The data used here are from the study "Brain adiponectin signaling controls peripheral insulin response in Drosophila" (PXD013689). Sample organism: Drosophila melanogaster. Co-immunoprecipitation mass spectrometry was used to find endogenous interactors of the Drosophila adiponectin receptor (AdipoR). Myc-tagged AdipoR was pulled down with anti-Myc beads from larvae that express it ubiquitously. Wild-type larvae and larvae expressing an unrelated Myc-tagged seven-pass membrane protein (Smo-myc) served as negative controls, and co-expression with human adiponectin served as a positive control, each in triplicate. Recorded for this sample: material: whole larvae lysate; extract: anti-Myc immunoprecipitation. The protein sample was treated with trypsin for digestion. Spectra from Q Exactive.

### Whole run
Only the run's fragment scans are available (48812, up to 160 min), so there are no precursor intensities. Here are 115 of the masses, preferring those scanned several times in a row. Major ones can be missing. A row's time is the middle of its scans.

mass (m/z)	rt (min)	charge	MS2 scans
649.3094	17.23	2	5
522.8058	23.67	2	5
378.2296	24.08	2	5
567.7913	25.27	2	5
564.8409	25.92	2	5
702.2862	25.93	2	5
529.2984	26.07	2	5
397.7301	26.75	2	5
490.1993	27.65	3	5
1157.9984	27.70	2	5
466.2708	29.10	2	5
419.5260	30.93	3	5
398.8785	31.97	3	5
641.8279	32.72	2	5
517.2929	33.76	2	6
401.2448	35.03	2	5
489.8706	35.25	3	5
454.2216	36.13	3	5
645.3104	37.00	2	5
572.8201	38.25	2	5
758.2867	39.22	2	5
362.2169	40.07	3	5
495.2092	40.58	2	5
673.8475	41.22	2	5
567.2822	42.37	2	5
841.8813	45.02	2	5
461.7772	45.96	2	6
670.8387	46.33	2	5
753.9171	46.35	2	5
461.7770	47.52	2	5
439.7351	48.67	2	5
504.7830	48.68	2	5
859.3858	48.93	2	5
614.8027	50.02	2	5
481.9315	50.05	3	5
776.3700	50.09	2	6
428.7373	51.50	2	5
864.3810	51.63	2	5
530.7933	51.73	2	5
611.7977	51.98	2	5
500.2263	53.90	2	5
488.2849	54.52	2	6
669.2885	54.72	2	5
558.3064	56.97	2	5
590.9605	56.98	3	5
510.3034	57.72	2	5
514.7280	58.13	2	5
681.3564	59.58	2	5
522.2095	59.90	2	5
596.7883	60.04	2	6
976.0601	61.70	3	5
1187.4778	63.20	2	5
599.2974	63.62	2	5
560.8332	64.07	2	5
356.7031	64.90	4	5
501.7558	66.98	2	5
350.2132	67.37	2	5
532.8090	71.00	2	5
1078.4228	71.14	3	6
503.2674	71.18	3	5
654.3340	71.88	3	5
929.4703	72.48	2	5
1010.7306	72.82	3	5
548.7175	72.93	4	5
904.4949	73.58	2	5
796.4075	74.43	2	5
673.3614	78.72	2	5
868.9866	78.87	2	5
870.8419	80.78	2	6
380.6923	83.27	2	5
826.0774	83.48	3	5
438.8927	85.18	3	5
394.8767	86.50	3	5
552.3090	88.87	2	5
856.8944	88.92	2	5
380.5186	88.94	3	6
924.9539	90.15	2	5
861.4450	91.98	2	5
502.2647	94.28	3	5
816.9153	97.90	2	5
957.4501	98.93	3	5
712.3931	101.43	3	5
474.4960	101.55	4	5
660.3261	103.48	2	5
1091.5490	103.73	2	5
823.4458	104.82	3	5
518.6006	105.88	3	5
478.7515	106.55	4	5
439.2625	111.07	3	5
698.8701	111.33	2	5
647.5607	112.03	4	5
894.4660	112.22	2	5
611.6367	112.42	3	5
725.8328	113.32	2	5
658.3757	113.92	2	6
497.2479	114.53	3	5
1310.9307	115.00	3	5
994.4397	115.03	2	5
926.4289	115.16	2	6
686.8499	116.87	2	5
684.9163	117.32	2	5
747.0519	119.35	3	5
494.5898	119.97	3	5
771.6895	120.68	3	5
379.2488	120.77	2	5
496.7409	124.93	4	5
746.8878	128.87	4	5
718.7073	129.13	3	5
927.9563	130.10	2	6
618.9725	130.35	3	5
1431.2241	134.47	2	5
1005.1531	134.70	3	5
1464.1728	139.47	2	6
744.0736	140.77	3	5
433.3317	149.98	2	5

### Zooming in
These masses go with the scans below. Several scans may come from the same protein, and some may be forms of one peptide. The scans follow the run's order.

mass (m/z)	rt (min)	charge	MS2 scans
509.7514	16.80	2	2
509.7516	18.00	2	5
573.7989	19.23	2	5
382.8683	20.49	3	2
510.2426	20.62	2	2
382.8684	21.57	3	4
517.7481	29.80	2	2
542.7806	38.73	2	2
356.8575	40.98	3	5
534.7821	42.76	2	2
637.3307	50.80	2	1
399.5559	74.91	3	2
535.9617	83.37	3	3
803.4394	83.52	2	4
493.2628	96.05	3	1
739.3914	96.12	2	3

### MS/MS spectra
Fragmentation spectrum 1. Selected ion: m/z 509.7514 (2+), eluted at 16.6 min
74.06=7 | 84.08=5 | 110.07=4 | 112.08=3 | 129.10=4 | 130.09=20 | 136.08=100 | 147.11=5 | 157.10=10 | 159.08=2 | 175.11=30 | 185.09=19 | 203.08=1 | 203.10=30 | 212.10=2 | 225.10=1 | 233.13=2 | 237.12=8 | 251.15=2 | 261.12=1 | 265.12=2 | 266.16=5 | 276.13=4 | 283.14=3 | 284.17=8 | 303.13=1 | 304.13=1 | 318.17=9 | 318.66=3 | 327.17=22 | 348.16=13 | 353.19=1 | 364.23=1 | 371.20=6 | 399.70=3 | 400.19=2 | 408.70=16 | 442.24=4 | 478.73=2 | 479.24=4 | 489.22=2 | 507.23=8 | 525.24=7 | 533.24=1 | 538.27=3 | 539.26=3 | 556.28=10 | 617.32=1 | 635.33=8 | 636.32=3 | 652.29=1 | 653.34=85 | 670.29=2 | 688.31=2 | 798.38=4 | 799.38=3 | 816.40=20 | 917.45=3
Labelled peaks:
- y1 +K, 147.11
- y2 +H, 284.17
- y3 +S, 371.20
- y4 +A, 442.24
- y5 +N, 556.28
- y6 +P, 653.34
- y6 2+, 327.17
- y7 +Y, 816.40
- y7 2+, 408.70
- y8 +T, 917.45
- b2 +TT, 203.10
- y1-H2O, 129.10
- y1-NH3, 130.09
- y2-H2O, 266.16
- y3-H2O, 353.19
- y5-H2O, 538.27
- y5-NH3, 539.26
- y6-H2O, 635.33
- y6-H2O 2+, 318.17
- y7-H2O, 798.38
- y7-NH3, 799.38
- y7-H2O 2+, 399.70
- y7-NH3 2+, 400.19
- b2-H2O, 185.09
- b3-H2O, 348.16
- a1, 74.06
- a2, 175.11
- int. AS, 159.08
- int. PN, 212.10
- int. SH, 225.10
- int. YP-CO, 233.13
- int. TY-CO, 237.12
- int. YP, 261.12
- int. TY, 265.12
- int. PNA, 283.14
- int. PNASH, 507.23
- immonium K-NH3, 84.08
- immonium H, 110.07
- immonium Y, 136.08
Rank 1: TTYPNASHK (confidence 99%)
Source protein: Protein smoothened (smo, P91682)

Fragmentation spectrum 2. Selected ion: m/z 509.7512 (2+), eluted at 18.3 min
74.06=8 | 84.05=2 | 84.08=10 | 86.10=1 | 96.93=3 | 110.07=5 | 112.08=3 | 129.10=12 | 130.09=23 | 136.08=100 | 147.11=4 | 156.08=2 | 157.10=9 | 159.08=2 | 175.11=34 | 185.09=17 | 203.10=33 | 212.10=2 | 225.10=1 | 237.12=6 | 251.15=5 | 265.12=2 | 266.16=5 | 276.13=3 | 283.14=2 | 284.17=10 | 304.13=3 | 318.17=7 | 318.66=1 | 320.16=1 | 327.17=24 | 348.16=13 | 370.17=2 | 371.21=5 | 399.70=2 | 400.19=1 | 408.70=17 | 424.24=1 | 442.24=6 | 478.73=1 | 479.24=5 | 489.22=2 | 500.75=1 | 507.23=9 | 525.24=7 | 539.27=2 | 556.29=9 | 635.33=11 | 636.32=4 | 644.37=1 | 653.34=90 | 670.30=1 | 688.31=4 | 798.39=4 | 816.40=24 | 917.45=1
Same precursor as scan 1, but 2 min later. Recurring here: that scan's y3, y4, y5, y6, y6 2+, y7, y7 2+ and y8.
Labelled peaks:
- y1 +K, 147.11
- y2 +H, 284.17
- y3 +S, 371.21
- y4 +A, 442.24
- y5 +N, 556.29
- y6 +P, 653.34
- y6 2+, 327.17
- y7 +Y, 816.40
- y7 2+, 408.70
- y8 +T, 917.45
- b2 +TT, 203.10
- y1-H2O, 129.10
- y1-NH3, 130.09
- y2-H2O, 266.16
- y4-H2O, 424.24
- y6-H2O, 635.33
- y6-H2O 2+, 318.17
- y6-NH3 2+, 318.66
- y7-H2O, 798.39
- y7-H2O 2+, 399.70
- y7-NH3 2+, 400.19
- b2-H2O, 185.09
- b3-H2O, 348.16
- a1, 74.06
- a2, 175.11
- prec-H2O 2+, 500.75
- int. AS, 159.08
- int. PN, 212.10
- int. SH, 225.10
- int. TY-CO, 237.12
- int. TY, 265.12
- int. PNA, 283.14
- int. PNAS, 370.17
- int. PNASH, 507.23
- immonium K-NH3, 84.08
- immonium H, 110.07
- immonium Y, 136.08
Rank 1: TTYPNASHK (confidence 99%)
Source protein: Protein smoothened (smo, P91682)

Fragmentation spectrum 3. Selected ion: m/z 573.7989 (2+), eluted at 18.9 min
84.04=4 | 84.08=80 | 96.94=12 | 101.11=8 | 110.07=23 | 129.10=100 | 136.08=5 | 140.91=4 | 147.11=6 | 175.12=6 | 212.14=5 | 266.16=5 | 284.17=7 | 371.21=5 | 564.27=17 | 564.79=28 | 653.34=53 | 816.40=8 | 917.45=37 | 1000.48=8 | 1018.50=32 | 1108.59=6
Relative to scan 1, this peptide measures about 128.10 Da heavier. Shared peaks include that scan's y1, y2, y3, y6, y7 and y8.
Labelled peaks:
- y1 +K, 147.11
- y2 +H, 284.17
- y3 +S, 371.21
- y6 +PNA, 653.34
- y7 +Y, 816.40
- y8 +T, 917.45
- y9 +T, 1018.50
- b9, 1000.48
- y1-H2O, 129.10
- y2-H2O, 266.16
- b2-H2O, 212.14
- a1, 101.11
- prec-H2O 2+, 564.79
- immonium K-NH3, 84.08
- immonium H, 110.07
- immonium Y, 136.08
Rank 1: KTTYPNASHK (confidence 99%)
Source protein: Protein smoothened (smo, P91682)

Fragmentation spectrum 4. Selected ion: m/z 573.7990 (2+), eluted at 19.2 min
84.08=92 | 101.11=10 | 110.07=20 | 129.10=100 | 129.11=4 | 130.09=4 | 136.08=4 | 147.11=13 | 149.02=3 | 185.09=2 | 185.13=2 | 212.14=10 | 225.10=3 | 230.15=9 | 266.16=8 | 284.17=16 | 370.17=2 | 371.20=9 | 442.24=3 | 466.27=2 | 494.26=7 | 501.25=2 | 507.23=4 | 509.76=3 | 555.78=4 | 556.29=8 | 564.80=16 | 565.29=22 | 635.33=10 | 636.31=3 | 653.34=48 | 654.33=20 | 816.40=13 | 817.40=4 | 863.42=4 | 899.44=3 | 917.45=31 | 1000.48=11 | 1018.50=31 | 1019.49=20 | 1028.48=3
Same precursor as scan 3 and at about the same time. Recurring here: that scan's b9, y1, y2, y3, y6, y7, y8 and y9.
Labelled peaks:
- y1 +K, 147.11
- y2 +H, 284.17
- y3 +S, 371.20
- y4 +A, 442.24
- y5 +N, 556.29
- y6 +P, 653.34
- y7 +Y, 816.40
- y8 +T, 917.45
- y9 +T, 1018.50
- y9 2+, 509.76
- b2 +KT, 230.15
- b4 +TY, 494.26
- b8, 863.42
- b9 +H, 1000.48
- y1-H2O, 129.10
- y1-NH3, 130.09
- y2-H2O, 266.16
- y6-H2O, 635.33
- y6-NH3, 636.31
- y8-H2O, 899.44
- b2-H2O, 212.14
- a1, 101.11
- a4, 466.27
- prec-H2O 2+, 564.80
- prec-NH3 2+, 565.29
- int. SH, 225.10
- int. PNAS, 370.17
- int. PNASH, 507.23
- immonium K-NH3, 84.08
- immonium H, 110.07
- immonium Y, 136.08
Rank 1: KTTYPNASHK (confidence 99%)
Source protein: Protein smoothened (smo, P91682)

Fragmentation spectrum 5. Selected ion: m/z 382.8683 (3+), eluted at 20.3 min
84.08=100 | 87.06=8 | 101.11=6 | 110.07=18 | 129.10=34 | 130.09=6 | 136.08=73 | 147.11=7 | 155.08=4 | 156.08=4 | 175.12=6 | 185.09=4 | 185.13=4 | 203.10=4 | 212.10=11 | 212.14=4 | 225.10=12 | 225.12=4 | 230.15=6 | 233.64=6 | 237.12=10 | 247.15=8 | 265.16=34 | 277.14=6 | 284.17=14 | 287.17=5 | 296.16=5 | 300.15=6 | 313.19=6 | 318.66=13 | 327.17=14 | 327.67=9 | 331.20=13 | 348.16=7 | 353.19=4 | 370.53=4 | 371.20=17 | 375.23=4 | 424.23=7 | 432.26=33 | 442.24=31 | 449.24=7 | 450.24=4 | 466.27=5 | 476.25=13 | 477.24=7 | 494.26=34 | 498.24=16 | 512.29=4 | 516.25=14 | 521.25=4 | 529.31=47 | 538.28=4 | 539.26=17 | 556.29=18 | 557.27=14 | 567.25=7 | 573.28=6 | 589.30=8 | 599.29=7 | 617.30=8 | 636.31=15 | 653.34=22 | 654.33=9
Same neutral mass as scan 3, in a different charge state. The peaks in common include scan 3's y1, y2, y3 and y6.
Labelled peaks:
- y1 +K, 147.11
- y2 +H, 284.17
- y3 +S, 371.20
- y4 +A, 442.24
- y5 +N, 556.29
- y6 +P, 653.34
- y6 2+, 327.17
- b2 +KT, 230.15
- b3 +T, 331.20
- b4 +Y, 494.26
- b5 2+ +P, 296.16
- y1-H2O, 129.10
- y1-NH3, 130.09
- y3-H2O, 353.19
- y4-H2O, 424.23
- y5-H2O, 538.28
- y5-NH3, 539.26
- y6-NH3, 636.31
- y6-NH3 2+, 318.66
- b2-H2O, 212.14
- b3-H2O, 313.19
- b4-H2O, 476.25
- a1, 101.11
- a4, 466.27
- int. TT-H2O, 185.09
- int. TT, 203.10
- int. PN, 212.10
- int. SH, 225.10
- immonium K-NH3, 84.08
- immonium N, 87.06
- immonium H, 110.07
- immonium Y, 136.08
Rank 1: KTTYPNASHK (confidence 99%)
Source protein: Protein smoothened (smo, P91682)

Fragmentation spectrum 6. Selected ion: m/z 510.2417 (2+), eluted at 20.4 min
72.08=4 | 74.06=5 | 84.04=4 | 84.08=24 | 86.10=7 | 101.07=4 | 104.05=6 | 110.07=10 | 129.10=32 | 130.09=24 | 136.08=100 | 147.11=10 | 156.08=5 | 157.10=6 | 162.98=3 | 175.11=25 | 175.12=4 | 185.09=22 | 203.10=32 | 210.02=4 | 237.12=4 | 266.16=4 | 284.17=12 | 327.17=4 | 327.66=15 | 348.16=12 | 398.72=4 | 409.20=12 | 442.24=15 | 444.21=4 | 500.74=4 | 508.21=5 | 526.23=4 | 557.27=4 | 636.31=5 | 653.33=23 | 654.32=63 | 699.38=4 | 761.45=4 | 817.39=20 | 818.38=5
Compared with scan 1, the neutral mass is about 0.98 Da heavier. The peaks in common include that scan's b2, y1, y2 and y4. Shifted by that mass, divided by the ion's charge: that scan's y5 to 557.27, y6 to 654.32, y6 2+ to 327.66, y7 to 817.39, y7 2+ to 409.20.
Labelled peaks:
- y1 +K, 147.11
- y2 +H, 284.17
- y4 +AS, 442.24
- y5 +N(deam), 557.27
- y6 +P, 654.32
- y6 2+, 327.66
- y7 +Y, 817.39
- y7 2+, 409.20
- b2 +TT, 203.10
- y1-H2O, 129.10
- y1-NH3, 130.09
- y2-H2O, 266.16
- y6-H2O, 636.31
- b2-H2O, 185.09
- b3-H2O, 348.16
- a1, 74.06
- a2, 175.11
- int. PN(deam)ASH, 508.21
- immonium K-NH3, 84.08
- immonium H, 110.07
- immonium Y, 136.08
Rank 1: TTYPN(deam)ASHK (confidence 99%)
Source protein: Protein smoothened (smo, P91682)

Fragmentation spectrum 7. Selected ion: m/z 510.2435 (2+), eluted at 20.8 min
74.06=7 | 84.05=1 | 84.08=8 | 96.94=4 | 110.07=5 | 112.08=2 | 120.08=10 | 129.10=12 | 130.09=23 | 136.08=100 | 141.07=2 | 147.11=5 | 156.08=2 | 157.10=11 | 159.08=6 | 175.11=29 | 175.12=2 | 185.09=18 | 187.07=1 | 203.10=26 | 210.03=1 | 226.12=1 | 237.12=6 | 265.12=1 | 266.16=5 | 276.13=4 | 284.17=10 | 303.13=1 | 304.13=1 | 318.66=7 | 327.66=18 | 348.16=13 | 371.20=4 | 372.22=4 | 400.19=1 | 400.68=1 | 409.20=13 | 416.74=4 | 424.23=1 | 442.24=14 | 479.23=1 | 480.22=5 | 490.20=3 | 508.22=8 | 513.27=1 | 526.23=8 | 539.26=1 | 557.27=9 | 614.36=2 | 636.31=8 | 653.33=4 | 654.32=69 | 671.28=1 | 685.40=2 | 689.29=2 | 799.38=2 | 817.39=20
The same precursor as scan 6 and at about the same time. The peaks in common include scan 6's y1, y2, y4, y5, y6, y6 2+, y7 and y7 2+.
Labelled peaks:
- y1 +K, 147.11
- y2 +H, 284.17
- y3 +S, 371.20
- y4 +A, 442.24
- y5 +N(deam), 557.27
- y6 +P, 654.32
- y6 2+, 327.66
- y7 +Y, 817.39
- y7 2+, 409.20
- b2 +TT, 203.10
- y1-H2O, 129.10
- y1-NH3, 130.09
- y2-H2O, 266.16
- y4-H2O, 424.23
- y5-H2O, 539.26
- y6-H2O, 636.31
- y6-H2O 2+, 318.66
- y7-H2O, 799.38
- y7-H2O 2+, 400.19
- y7-NH3 2+, 400.68
- b2-H2O, 185.09
- b3-H2O, 348.16
- a1, 74.06
- a2, 175.11
- int. AS-H2O, 141.07
- int. AS, 159.08
- int. N(deam)A, 187.07
- int. TY-CO, 237.12
- int. TY, 265.12
- int. PN(deam)ASH, 508.22
- immonium K-NH3, 84.08
- immonium H, 110.07
- immonium Y, 136.08
Rank 1: TTYPN(deam)ASHK (confidence 99%)
Source protein: Protein smoothened (smo, P91682)

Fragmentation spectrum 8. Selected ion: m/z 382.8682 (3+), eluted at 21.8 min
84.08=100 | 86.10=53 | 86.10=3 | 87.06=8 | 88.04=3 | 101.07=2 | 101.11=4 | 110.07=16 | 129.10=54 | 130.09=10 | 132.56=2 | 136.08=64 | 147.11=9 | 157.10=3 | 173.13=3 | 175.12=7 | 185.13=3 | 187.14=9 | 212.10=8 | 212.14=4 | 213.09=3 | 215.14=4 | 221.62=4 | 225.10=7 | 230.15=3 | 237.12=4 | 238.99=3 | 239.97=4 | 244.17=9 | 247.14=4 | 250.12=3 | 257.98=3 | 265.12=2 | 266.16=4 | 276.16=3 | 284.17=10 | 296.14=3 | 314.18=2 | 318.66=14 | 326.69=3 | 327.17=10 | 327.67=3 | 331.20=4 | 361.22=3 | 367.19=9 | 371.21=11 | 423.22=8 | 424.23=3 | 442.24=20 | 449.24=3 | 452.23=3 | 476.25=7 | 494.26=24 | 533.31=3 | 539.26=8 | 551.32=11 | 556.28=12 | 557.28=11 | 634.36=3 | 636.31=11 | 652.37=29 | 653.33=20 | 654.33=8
The same precursor as scan 5. Shared peaks include that scan's b4, y1, y2, y3, y4, y5, y6 and y6 2+.
Labelled peaks:
- y1 +K, 147.11
- y2 +H, 284.17
- y3 +S, 371.21
- y4 +A, 442.24
- y4 2+, 221.62
- y5 +N, 556.28
- y6 +P, 653.33
- y6 2+, 327.17
- b2 +KT, 230.15
- b3 +T, 331.20
- b4 +Y, 494.26
- y1-H2O, 129.10
- y1-NH3, 130.09
- y2-H2O, 266.16
- y4-H2O, 424.23
- y5-NH3, 539.26
- y6-NH3, 636.31
- y6-NH3 2+, 318.66
- b2-H2O, 212.14
- b3-NH3, 314.18
- b3-H2O 2+, 157.10
- b4-H2O, 476.25
- a1, 101.11
- int. PN, 212.10
- int. SH, 225.10
- int. TY-CO, 237.12
- int. TY, 265.12
- int. ASH, 296.14
- immonium K-NH3, 84.08
- immonium N, 87.06
- immonium H, 110.07
- immonium Y, 136.08
Rank 1: KTTYPNASHK (confidence 99%)
Source protein: Protein smoothened (smo, P91682)

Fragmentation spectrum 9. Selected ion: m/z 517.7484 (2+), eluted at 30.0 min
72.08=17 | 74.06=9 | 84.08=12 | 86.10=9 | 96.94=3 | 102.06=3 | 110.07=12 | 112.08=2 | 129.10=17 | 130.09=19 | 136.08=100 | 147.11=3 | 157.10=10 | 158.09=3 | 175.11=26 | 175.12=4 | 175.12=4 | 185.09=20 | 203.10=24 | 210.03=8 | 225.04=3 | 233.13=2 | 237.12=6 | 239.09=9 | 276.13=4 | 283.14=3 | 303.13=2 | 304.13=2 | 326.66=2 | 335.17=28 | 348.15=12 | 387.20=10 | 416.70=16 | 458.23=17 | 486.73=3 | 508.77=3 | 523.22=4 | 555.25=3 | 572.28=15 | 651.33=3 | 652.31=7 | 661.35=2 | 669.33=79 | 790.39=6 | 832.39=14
Compared with scan 1, this peptide measures about 15.99 Da heavier. The peaks in common include that scan's b2 and y1. Shifted by that mass, divided by the ion's charge: scan 1's y3 to 387.20, y4 to 458.23, y5 to 572.28, y6 to 669.33, y6 2+ to 335.17.
Labelled peaks:
- y1 +K, 147.11
- y3 +SH(ox), 387.20
- y4 +A, 458.23
- y5 +N, 572.28
- y6 +P, 669.33
- y6 2+, 335.17
- y7 +Y, 832.39
- y7 2+, 416.70
- b2 +TT, 203.10
- y1-H2O, 129.10
- y1-NH3, 130.09
- y2-NH3, 283.14
- y5-NH3, 555.25
- y6-H2O, 651.33
- y6-NH3, 652.31
- b2-H2O, 185.09
- b3-H2O, 348.15
- a1, 74.06
- a2, 175.11
- int. PNASH(ox), 523.22
- immonium K-NH3, 84.08
- immonium H, 110.07
- immonium Y, 136.08
Rank 1: TTYPNASH(ox)K (confidence 75%) / something else (confidence 25%)
Source protein: Protein smoothened (smo, P91682), if the peptide is right

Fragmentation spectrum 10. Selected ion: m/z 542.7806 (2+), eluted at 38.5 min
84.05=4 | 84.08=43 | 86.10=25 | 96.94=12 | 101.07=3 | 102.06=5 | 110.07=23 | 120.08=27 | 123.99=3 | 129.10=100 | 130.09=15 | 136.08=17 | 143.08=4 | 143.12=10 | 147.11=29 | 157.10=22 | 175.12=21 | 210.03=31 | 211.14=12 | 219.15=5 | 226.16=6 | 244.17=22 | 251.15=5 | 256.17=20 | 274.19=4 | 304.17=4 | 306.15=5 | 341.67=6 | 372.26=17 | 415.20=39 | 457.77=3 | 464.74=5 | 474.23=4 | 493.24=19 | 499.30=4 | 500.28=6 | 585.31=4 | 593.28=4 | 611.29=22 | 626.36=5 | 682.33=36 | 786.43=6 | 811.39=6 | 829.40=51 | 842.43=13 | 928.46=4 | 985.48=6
Labelled peaks:
- y1 +K, 147.11
- y4 +H(ox)SS, 474.23
- y5 +H, 611.29
- y5 2+, 306.15
- y6 +A, 682.33
- y6 2+, 341.67
- y7 +F, 829.40
- y7 2+, 415.20
- y8 +V, 928.46
- y8 2+, 464.74
- y9 +G, 985.48
- y9 2+, 493.24
- b2 +VG, 157.10
- b3 +V, 256.17
- y1-NH3, 130.09
- y5-H2O, 593.28
- y7-H2O, 811.39
- a2, 129.10
- int. GVF, 304.17
- immonium K-NH3, 84.08
- immonium H, 110.07
- immonium F, 120.08
Rank 1: VGVFAHH(ox)SSK (confidence 70%) / something else (confidence 30%)
Source protein: Protein smoothened (smo, P91682), if the peptide is right

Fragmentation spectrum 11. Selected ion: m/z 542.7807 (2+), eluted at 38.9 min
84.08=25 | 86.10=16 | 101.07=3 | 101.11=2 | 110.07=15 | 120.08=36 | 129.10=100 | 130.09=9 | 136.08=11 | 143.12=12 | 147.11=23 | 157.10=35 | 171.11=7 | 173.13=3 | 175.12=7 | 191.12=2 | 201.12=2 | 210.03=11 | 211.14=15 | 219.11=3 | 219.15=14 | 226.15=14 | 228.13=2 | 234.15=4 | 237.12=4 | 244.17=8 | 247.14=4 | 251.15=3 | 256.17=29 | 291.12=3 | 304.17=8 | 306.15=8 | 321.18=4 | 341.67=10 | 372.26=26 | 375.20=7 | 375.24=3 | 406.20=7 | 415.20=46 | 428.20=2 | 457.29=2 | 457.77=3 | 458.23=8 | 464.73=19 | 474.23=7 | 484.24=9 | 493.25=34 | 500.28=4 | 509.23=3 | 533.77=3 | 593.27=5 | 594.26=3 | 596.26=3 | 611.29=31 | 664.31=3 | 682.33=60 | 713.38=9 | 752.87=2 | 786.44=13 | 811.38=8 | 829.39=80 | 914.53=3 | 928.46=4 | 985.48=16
Labelled peaks:
- y1 +K, 147.11
- y2 +S, 234.15
- y3 +S, 321.18
- y4 +H(ox), 474.23
- y5 +H, 611.29
- y5 2+, 306.15
- y6 +A, 682.33
- y6 2+, 341.67
- y7 +F, 829.39
- y7 2+, 415.20
- y8 +V, 928.46
- y8 2+, 464.73
- y9 +G, 985.48
- y9 2+, 493.25
- b2 +VG, 157.10
- b3 +V, 256.17
- y1-NH3, 130.09
- y5-NH3, 594.26
- y6-H2O, 664.31
- y7-H2O, 811.38
- y7-H2O 2+, 406.20
- y9-H2O 2+, 484.24
- a2, 129.10
- prec-H2O 2+, 533.77
- int. FA-CO, 191.12
- int. FA, 219.11
- int. VF-CO, 219.15
- int. VF, 247.14
- int. HH(ox), 291.12
- int. GVF, 304.17
- int. GVFA, 375.20
- int. FAHH(ox), 509.23
- immonium K-NH3, 84.08
- immonium K, 101.11
- immonium H, 110.07
- immonium F, 120.08
Rank 1: VGVFAHH(ox)SSK (confidence 50%) / VGVFAH(ox)HSSK (confidence 25%) / something else (confidence 25%)
These differ only in where the modification sits.
Source protein: Protein smoothened (smo, P91682), if the peptide is right

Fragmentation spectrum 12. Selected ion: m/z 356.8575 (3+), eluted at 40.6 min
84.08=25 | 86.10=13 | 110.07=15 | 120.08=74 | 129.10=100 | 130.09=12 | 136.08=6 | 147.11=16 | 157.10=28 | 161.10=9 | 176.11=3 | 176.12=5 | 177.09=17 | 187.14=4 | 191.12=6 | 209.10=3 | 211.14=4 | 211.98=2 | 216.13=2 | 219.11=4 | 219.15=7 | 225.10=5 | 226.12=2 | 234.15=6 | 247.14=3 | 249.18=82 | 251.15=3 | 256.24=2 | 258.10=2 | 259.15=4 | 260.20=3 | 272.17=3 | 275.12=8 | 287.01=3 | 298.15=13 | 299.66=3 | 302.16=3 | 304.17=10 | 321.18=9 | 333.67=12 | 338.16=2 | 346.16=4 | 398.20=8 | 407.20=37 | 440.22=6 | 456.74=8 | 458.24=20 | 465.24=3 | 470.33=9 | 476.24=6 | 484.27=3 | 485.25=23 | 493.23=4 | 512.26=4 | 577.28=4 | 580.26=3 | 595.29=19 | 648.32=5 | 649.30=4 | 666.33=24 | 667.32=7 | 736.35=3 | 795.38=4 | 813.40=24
Labelled peaks:
- y1 +K, 147.11
- y2 +S, 234.15
- y3 +S, 321.18
- y4 +H, 458.24
- y5 +H, 595.29
- y5 2+, 298.15
- y6 +A, 666.33
- y6 2+, 333.67
- y7 +F, 813.40
- y7 2+, 407.20
- y8 2+ +V, 456.74
- y9 2+ +G, 485.25
- b2 +VG, 157.10
- y1-NH3, 130.09
- y2-H2O, 216.13
- y4-H2O, 440.22
- y5-H2O, 577.28
- y6-H2O, 648.32
- y6-NH3, 649.30
- y7-H2O, 795.38
- y7-H2O 2+, 398.20
- y9-H2O 2+, 476.24
- a2, 129.10
- int. FA-CO, 191.12
- int. AH, 209.10
- int. FA, 219.11
- int. VF-CO, 219.15
- int. HS, 225.10
- int. VF, 247.14
- int. HH, 275.12
- int. GVF, 304.17
- int. AHH, 346.16
- int. FAHH, 493.23
- immonium K-NH3, 84.08
- immonium H, 110.07
- immonium F, 120.08
Rank 1: VGVFAHHSSK (confidence 99%)
Source protein: Protein smoothened (smo, P91682)

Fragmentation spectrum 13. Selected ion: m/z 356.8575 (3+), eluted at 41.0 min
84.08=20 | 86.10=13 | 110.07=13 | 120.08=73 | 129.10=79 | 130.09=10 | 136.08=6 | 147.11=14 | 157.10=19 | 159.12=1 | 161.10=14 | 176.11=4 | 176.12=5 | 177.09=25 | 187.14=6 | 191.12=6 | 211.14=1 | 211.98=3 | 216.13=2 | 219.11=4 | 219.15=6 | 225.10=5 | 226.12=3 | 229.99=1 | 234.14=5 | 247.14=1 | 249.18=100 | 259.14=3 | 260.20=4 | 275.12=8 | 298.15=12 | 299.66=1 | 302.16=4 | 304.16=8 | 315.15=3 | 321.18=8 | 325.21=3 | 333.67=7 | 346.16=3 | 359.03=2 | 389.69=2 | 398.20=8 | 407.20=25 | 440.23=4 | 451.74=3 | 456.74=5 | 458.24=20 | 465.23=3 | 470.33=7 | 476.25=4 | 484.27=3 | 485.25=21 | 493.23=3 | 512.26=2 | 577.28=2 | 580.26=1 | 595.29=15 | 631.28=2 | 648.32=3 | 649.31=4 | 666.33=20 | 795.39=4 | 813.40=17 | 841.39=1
Same precursor as scan 12 and at about the same time. Recurring here: scan 12's y5, y5 2+, y6, y6 2+, y7, y7 2+, y8 2+ and y9 2+.
Labelled peaks:
- y1 +K, 147.11
- y2 +S, 234.14
- y3 +S, 321.18
- y4 +H, 458.24
- y5 +H, 595.29
- y5 2+, 298.15
- y6 +A, 666.33
- y6 2+, 333.67
- y7 +F, 813.40
- y7 2+, 407.20
- y8 2+ +V, 456.74
- y9 2+ +G, 485.25
- b2 +VG, 157.10
- y1-NH3, 130.09
- y2-H2O, 216.13
- y4-H2O, 440.23
- y5-H2O, 577.28
- y6-H2O, 648.32
- y6-NH3, 649.31
- y7-H2O, 795.39
- y7-H2O 2+, 398.20
- y9-H2O 2+, 476.25
- a2, 129.10
- int. FA-CO, 191.12
- int. FA, 219.11
- int. VF-CO, 219.15
- int. HS, 225.10
- int. VF, 247.14
- int. HH, 275.12
- int. GVF, 304.16
- int. AHH, 346.16
- int. FAHH, 493.23
- immonium K-NH3, 84.08
- immonium H, 110.07
- immonium F, 120.08
Rank 1: VGVFAHHSSK (confidence 99%)
Source protein: Protein smoothened (smo, P91682)

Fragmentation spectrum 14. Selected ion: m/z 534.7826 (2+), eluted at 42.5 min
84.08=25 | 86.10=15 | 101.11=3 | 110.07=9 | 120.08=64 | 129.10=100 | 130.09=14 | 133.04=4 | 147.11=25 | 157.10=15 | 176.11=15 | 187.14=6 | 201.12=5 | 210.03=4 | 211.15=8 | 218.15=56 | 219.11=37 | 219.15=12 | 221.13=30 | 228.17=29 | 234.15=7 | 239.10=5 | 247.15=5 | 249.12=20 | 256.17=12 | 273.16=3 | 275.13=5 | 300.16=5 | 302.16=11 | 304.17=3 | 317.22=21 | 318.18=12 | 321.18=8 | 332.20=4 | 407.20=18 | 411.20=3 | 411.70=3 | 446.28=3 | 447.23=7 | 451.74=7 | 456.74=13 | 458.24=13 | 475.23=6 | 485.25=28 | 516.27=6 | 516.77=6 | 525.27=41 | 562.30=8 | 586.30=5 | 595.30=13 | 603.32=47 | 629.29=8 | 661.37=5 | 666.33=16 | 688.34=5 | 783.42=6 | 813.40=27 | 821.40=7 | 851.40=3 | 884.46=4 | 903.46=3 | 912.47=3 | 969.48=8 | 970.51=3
Same neutral mass as scan 12, in a different charge state, but 2 min later. Shared peaks include scan 12's y3, y4, y5, y6, y7, y7 2+, y8 2+ and y9 2+.
Labelled peaks:
- y1 +K, 147.11
- y2 +S, 234.15
- y3 +S, 321.18
- y4 +H, 458.24
- y5 +H, 595.30
- y6 +A, 666.33
- y7 +F, 813.40
- y7 2+, 407.20
- y8 +V, 912.47
- y8 2+, 456.74
- y9 +G, 969.48
- y9 2+, 485.25
- b2 +VG, 157.10
- b3 +V, 256.17
- y1-NH3, 130.09
- a2, 129.10
- a3, 228.17
- int. FA, 219.11
- int. VF-CO, 219.15
- int. VF, 247.15
- int. HH, 275.13
- int. GVF, 304.17
- int. VFA, 318.18
- immonium K-NH3, 84.08
- immonium K, 101.11
- immonium H, 110.07
- immonium F, 120.08
Rank 1: VGVFAHHSSK (confidence 99%)
Source protein: Protein smoothened (smo, P91682)

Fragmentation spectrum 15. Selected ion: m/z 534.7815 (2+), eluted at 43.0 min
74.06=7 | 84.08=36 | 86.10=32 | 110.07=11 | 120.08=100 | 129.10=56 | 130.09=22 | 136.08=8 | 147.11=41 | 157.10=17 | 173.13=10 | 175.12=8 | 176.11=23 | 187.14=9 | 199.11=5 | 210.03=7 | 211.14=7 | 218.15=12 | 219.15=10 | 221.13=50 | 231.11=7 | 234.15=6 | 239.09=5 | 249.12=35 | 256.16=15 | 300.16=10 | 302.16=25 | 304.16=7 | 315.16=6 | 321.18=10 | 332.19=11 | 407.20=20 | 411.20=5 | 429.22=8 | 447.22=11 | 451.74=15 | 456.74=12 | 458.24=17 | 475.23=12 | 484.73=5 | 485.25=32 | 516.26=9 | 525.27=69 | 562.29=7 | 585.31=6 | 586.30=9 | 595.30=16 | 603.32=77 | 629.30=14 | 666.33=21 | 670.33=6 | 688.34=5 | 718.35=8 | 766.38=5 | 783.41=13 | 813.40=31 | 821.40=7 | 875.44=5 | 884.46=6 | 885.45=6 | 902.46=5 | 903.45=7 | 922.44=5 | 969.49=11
Same precursor as scan 14. Recurring here: scan 14's y4, y5, y6, y7, y7 2+, y8 2+, y9 and y9 2+.
Labelled peaks:
- y1 +K, 147.11
- y2 +S, 234.15
- y3 +S, 321.18
- y4 +H, 458.24
- y5 +H, 595.30
- y6 +A, 666.33
- y7 +F, 813.40
- y7 2+, 407.20
- y8 2+ +V, 456.74
- y9 +G, 969.49
- y9 2+, 485.25
- b2 +VG, 157.10
- b3 +V, 256.16
- b9, 922.44
- y1-NH3, 130.09
- a2, 129.10
- int. GVF, 304.16
- immonium K-NH3, 84.08
- immonium H, 110.07
- immonium F, 120.08
Rank 1: VGVFAHHSSK (confidence 99%)
Source protein: Protein smoothened (smo, P91682)

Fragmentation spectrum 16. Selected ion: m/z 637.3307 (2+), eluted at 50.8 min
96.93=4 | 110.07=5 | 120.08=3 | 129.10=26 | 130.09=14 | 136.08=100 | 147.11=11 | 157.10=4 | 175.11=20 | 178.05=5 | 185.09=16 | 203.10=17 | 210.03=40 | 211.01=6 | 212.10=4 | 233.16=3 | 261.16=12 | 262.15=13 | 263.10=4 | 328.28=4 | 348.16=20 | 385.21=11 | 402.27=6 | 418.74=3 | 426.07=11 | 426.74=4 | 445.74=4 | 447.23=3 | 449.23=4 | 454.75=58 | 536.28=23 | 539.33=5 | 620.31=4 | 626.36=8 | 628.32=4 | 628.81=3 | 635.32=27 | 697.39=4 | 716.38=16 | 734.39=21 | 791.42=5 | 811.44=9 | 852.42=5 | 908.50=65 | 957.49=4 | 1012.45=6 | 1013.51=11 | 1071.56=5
Compared with scan 1, this peptide measures about 255.16 Da heavier. Recurring here: scan 1's b2. Moved by the same mass: that scan's y1 to 402.27 (y4 here), y2 to 539.33 (y5 here), y3 to 626.36 (y6 here), y4 to 697.39 (y7 here), y5 to 811.44 (y8 here).
Labelled peaks:
- y2 +GV, 175.11
- y4 +KV, 402.27
- y5 +H, 539.33
- y6 +S, 626.36
- y7 +A, 697.39
- y8 +N, 811.44
- y9 +P, 908.50
- y9 2+, 454.75
- y10 +Y, 1071.56
- y10 2+, 536.28
- b2 +TT, 203.10
- y2-H2O, 157.10
- y9-H2O 2+, 445.74
- b2-H2O, 185.09
- b3-H2O, 348.16
- prec-H2O 2+, 628.32
- prec-NH3 2+, 628.81
- int. PN, 212.10
- int. PNASHK, 635.32
- immonium H, 110.07
- immonium Y, 136.08
Rank 1: TTYPNASHKVGV (confidence 99%)
Source protein: Protein smoothened (smo, P91682)

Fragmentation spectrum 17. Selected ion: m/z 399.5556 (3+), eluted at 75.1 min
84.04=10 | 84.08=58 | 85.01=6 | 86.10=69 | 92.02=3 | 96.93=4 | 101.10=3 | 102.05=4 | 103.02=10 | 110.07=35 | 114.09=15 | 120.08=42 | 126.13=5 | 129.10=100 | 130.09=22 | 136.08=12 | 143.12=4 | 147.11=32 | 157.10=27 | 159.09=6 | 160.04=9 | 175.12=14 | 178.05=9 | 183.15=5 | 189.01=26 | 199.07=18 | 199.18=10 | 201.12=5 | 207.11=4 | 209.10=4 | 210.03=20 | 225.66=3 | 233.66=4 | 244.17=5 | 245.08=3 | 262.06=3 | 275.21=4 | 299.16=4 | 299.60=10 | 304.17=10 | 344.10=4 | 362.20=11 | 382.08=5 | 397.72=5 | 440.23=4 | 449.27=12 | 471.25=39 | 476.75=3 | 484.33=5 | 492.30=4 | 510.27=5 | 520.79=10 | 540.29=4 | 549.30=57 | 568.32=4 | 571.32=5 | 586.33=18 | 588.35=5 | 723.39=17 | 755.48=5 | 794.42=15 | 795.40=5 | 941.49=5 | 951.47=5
Compared with scan 12, this peptide measures about 128.09 Da heavier. The peaks in common include scan 12's b2 and y1. Moved by the same mass, divided by the ion's charge: scan 12's y3 to 449.27 (y4 here), y4 to 586.33 (y5 here), y5 to 723.39 (y6 here), y5 2+ to 362.20 (y6 2+ here), y6 to 794.42 (y7 here).
Labelled peaks:
- y1 +K, 147.11
- y2 +K, 275.21
- y4 +SS, 449.27
- y5 +H, 586.33
- y6 +H, 723.39
- y6 2+, 362.20
- y7 +A, 794.42
- y7 2+, 397.72
- y8 +F, 941.49
- y8 2+, 471.25
- y9 2+ +V, 520.79
- y10 2+ +G, 549.30
- b2 +VG, 157.10
- y1-NH3, 130.09
- y5-H2O, 568.32
- y10-H2O 2+, 540.29
- a2, 129.10
- int. AH, 209.10
- int. GVF, 304.17
- int. HSSK, 440.23
- immonium K-NH3, 84.08
- immonium H, 110.07
- immonium F, 120.08
Rank 1: VGVFAHHSSKK (confidence 99%)
Source protein: Protein smoothened (smo, P91682)

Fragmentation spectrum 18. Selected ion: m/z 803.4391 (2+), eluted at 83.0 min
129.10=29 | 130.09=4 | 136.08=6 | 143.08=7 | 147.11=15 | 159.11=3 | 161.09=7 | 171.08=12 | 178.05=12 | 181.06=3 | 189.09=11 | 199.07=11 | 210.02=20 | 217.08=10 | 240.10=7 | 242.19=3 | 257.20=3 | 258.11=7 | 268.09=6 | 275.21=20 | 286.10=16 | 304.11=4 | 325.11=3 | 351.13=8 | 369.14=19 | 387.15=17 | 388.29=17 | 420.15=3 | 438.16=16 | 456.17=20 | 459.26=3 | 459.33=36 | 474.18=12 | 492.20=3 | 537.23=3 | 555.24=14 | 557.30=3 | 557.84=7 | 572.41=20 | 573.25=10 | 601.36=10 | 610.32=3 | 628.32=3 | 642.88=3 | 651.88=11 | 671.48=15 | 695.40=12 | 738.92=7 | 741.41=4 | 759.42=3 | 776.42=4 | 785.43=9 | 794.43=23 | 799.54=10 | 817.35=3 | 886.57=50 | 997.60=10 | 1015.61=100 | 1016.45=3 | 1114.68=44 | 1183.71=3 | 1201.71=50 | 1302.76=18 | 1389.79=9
Labelled peaks:
- y1 +K, 147.11
- y2 +K, 275.21
- y3 +L, 388.29
- y4 +A, 459.33
- y5 +I, 572.41
- y6 +V, 671.48
- y7 +Q, 799.54
- y8 +S, 886.57
- y9 +E, 1015.61
- y10 +V, 1114.68
- y10 2+, 557.84
- y11 +S, 1201.71
- y11 2+, 601.36
- y12 +T, 1302.76
- y12 2+, 651.88
- y13 +S, 1389.79
- y13 2+, 695.40
- y14 2+ +S, 738.92
- b2 +ES, 217.08
- b3 +S, 304.11
- b5 +TS, 492.20
- y1-H2O, 129.10
- y1-NH3, 130.09
- y2-H2O, 257.20
- y9-H2O, 997.60
- y11-H2O, 1183.71
- y12-H2O 2+, 642.88
- b2-H2O, 199.07
- b3-H2O, 286.10
- b4-H2O, 387.15
- b5-H2O, 474.18
- b6-H2O, 573.25
- b10-H2O, 1016.45
- a2, 189.09
- prec-H2O 2+, 794.43
- int. LK, 242.19
Rank 1: ESSTSVESQVIALKK (confidence 99%)
Source protein: Protein smoothened (smo, P91682)

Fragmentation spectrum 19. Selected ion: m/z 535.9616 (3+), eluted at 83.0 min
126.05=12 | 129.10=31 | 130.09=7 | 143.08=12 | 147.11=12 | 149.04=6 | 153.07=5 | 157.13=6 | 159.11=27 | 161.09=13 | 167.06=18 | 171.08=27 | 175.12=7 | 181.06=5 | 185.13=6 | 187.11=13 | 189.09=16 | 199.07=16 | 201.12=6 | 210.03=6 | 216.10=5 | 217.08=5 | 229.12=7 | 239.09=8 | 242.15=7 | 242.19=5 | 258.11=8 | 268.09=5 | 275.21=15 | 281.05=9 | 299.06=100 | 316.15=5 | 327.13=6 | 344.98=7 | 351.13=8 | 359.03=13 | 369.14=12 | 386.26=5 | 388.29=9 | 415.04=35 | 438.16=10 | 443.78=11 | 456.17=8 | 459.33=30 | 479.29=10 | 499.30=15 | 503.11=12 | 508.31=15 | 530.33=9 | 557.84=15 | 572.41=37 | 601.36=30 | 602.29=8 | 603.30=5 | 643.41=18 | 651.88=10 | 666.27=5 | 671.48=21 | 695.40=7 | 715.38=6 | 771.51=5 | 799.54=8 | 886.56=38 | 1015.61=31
Same neutral mass as scan 18, at another charge and at about the same time. The peaks in common include scan 18's y6, y7, y8, y9, y10 2+, y11 2+, y12 2+ and y13 2+.
Labelled peaks:
- y1 +K, 147.11
- y2 +K, 275.21
- y3 +L, 388.29
- y4 +A, 459.33
- y5 +I, 572.41
- y6 +V, 671.48
- y7 +Q, 799.54
- y8 +S, 886.56
- y9 +E, 1015.61
- y9 2+, 508.31
- y10 2+ +V, 557.84
- y11 2+ +S, 601.36
- y12 2+ +T, 651.88
- y13 2+ +S, 695.40
- b2 +ES, 217.08
- y1-H2O, 129.10
- y1-NH3, 130.09
- y9-H2O 2+, 499.30
- b2-H2O, 199.07
- a2, 189.09
- int. SVE, 316.15
Rank 1: ESSTSVESQVIALKK (confidence 99%)
Source protein: Protein smoothened (smo, P91682)

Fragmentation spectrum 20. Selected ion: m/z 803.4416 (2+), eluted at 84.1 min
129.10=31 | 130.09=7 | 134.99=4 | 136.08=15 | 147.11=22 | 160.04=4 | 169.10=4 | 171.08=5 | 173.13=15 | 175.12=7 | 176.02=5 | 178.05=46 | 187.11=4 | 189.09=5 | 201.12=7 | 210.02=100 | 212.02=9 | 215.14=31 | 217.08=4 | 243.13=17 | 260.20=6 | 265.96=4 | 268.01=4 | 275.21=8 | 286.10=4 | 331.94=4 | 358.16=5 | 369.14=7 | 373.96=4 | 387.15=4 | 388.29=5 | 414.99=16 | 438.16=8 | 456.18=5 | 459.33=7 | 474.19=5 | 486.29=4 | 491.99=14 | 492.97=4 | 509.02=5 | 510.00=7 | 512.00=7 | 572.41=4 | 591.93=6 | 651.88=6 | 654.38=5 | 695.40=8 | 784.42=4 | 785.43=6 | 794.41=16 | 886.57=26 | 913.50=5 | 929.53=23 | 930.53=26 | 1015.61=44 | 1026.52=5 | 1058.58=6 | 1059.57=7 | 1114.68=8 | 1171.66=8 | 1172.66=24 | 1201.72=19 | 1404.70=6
Same precursor as scan 18. Recurring here: that scan's y4, y5, y8, y9, y10, y11, y12 2+ and y13 2+.
Labelled peaks:
- y1 +K, 147.11
- y2 +K, 275.21
- y3 +L, 388.29
- y4 +A, 459.33
- y5 +I, 572.41
- y8 +SQV, 886.57
- y9 +E, 1015.61
- y10 +V, 1114.68
- y11 +S, 1201.72
- y12 2+ +T, 651.88
- y13 2+ +S, 695.40
- b2 +ES, 217.08
- y1-H2O, 129.10
- y1-NH3, 130.09
- b3-H2O, 286.10
- b4-H2O, 387.15
- b5-H2O, 474.19
- a2, 189.09
Rank 1: ESSTSVESQVIALKK (confidence 99%)
Source protein: Protein smoothened (smo, P91682)

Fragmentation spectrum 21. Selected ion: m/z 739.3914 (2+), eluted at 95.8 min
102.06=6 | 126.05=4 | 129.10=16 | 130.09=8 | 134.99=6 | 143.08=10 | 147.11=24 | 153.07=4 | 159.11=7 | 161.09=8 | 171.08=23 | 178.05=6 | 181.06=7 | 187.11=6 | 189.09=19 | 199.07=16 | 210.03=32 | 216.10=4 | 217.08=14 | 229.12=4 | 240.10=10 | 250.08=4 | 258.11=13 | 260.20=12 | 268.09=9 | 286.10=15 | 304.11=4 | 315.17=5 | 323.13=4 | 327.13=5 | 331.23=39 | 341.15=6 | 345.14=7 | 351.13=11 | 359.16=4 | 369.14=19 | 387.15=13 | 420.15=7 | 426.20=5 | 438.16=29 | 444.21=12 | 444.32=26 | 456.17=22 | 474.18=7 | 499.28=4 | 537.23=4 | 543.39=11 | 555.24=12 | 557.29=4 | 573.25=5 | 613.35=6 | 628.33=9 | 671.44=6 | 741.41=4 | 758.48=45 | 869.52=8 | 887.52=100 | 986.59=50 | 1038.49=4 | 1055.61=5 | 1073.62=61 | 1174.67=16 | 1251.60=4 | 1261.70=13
Compared with scan 19, the neutral mass is about 128.09 Da lighter. Shared peaks include scan 19's b2 and y1. Shifted by that mass: scan 19's y3 to 260.20 (y2 here), y4 to 331.23 (y3 here), y5 to 444.32 (y4 here), y6 to 543.39 (y5 here), y7 to 671.44 (y6 here).
Labelled peaks:
- y1 +K, 147.11
- y2 +L, 260.20
- y3 +A, 331.23
- y4 +I, 444.32
- y5 +V, 543.39
- y6 +Q, 671.44
- y7 +S, 758.48
- y8 +E, 887.52
- y9 +V, 986.59
- y10 +S, 1073.62
- y11 +T, 1174.67
- y12 +S, 1261.70
- b2 +ES, 217.08
- b3 +S, 304.11
- y1-H2O, 129.10
- y1-NH3, 130.09
- y8-H2O, 869.52
- y10-H2O, 1055.61
- b2-H2O, 199.07
- b3-H2O, 286.10
- b4-H2O, 387.15
- b5-H2O, 474.18
- b6-H2O, 573.25
- a1, 102.06
- a2, 189.09
- int. SV-CO, 159.11
- int. SV, 187.11
- int. SQ, 216.10
- int. VE, 229.12
- int. SQV, 315.17
- int. ESQ-H2O, 327.13
- int. ESQ, 345.14
- int. VESQ, 444.21
Rank 1: ESSTSVESQVIALK (confidence 99%)
Source protein: Protein smoothened (smo, P91682)

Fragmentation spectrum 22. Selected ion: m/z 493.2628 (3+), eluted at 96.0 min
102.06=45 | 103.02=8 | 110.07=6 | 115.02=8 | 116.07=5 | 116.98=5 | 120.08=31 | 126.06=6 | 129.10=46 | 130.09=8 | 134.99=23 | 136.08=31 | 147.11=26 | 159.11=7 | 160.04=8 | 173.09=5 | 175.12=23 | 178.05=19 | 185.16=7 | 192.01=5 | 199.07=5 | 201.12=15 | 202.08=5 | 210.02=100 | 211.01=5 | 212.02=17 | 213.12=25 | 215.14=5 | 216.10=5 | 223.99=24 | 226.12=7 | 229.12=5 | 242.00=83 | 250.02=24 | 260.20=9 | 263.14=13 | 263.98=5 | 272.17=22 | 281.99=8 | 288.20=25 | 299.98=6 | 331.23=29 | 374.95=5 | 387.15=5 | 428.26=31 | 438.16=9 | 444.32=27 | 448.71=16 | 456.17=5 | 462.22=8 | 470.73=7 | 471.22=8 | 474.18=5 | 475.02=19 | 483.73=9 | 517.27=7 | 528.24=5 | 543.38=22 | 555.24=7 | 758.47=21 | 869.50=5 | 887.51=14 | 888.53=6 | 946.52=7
Same neutral mass as scan 21, in a different charge state and at about the same time. Recurring here: scan 21's y1, y2, y3, y4, y5, y7 and y8.
Labelled peaks:
- y1 +K, 147.11
- y2 +L, 260.20
- y3 +A, 331.23
- y4 +I, 444.32
- y5 +V, 543.38
- y7 +SQ, 758.47
- y8 +E, 887.51
- y1-H2O, 129.10
- y1-NH3, 130.09
- y8-H2O, 869.50
- b2-H2O, 199.07
- b4-H2O, 387.15
- b5-H2O, 474.18
- a1, 102.06
Rank 1: ESSTSVESQVIALK (confidence 99%)
Source protein: Protein smoothened (smo, P91682)

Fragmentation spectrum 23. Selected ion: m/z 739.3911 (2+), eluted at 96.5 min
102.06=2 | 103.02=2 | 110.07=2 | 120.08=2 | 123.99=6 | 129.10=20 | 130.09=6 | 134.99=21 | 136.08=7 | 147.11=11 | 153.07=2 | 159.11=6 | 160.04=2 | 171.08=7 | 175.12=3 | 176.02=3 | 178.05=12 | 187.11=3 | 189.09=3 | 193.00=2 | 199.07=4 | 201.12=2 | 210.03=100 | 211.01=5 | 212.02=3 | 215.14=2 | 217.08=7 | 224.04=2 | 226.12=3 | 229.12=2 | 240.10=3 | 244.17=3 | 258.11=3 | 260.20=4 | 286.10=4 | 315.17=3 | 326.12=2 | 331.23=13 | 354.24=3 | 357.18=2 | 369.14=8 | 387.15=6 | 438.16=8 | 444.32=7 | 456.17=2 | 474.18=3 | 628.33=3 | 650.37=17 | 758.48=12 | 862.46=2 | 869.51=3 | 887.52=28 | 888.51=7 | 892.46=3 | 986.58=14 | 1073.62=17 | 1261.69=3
Same precursor as scan 21. The peaks in common include that scan's y2, y3, y4, y7, y8, y9, y10 and y12.
Labelled peaks:
- y1 +K, 147.11
- y2 +L, 260.20
- y3 +A, 331.23
- y4 +I, 444.32
- y7 +SQV, 758.48
- y8 +E, 887.52
- y9 +V, 986.58
- y10 +S, 1073.62
- y12 +ST, 1261.69
- b2 +ES, 217.08
- y1-H2O, 129.10
- y1-NH3, 130.09
- y8-H2O, 869.51
- b2-H2O, 199.07
- b3-H2O, 286.10
- b4-H2O, 387.15
- b5-H2O, 474.18
- a1, 102.06
- a2, 189.09
- int. SQV, 315.17
Rank 1: ESSTSVESQVIALK (confidence 99%)
Source protein: Protein smoothened (smo, P91682)

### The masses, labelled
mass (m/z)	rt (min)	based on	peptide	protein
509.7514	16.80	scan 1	TTYPNASHK	smo
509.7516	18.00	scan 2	TTYPNASHK	smo
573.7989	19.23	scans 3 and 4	KTTYPNASHK	smo
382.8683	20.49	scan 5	KTTYPNASHK	smo
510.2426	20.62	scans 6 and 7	TTYPN(deam)ASHK	smo
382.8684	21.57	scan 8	KTTYPNASHK	smo
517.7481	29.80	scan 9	TTYPNASH(ox)K (uncertain)	smo, if the peptide is right
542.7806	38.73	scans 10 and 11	VGVFAHH(ox)SSK (uncertain)	smo, if the peptide is right
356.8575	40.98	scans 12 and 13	VGVFAHHSSK	smo
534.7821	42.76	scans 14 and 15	VGVFAHHSSK	smo
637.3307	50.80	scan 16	TTYPNASHKVGV	smo
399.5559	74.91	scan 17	VGVFAHHSSKK	smo
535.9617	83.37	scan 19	ESSTSVESQVIALKK	smo
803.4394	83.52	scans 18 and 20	ESSTSVESQVIALKK	smo
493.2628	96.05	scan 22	ESSTSVESQVIALK	smo
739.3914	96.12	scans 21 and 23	ESSTSVESQVIALK	smo

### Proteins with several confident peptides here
- Scans 1, 2, 3, 4, 5, 6, 7, 8, 12, 13, 14, 15, 16, 17, 18, 19, 20, 21, 22 and 23: 7 peptides of Protein smoothened (smo, P91682). These scans cover residues 739-773 of its 1036 residues. Scans 9, 10 and 11 may belong here too.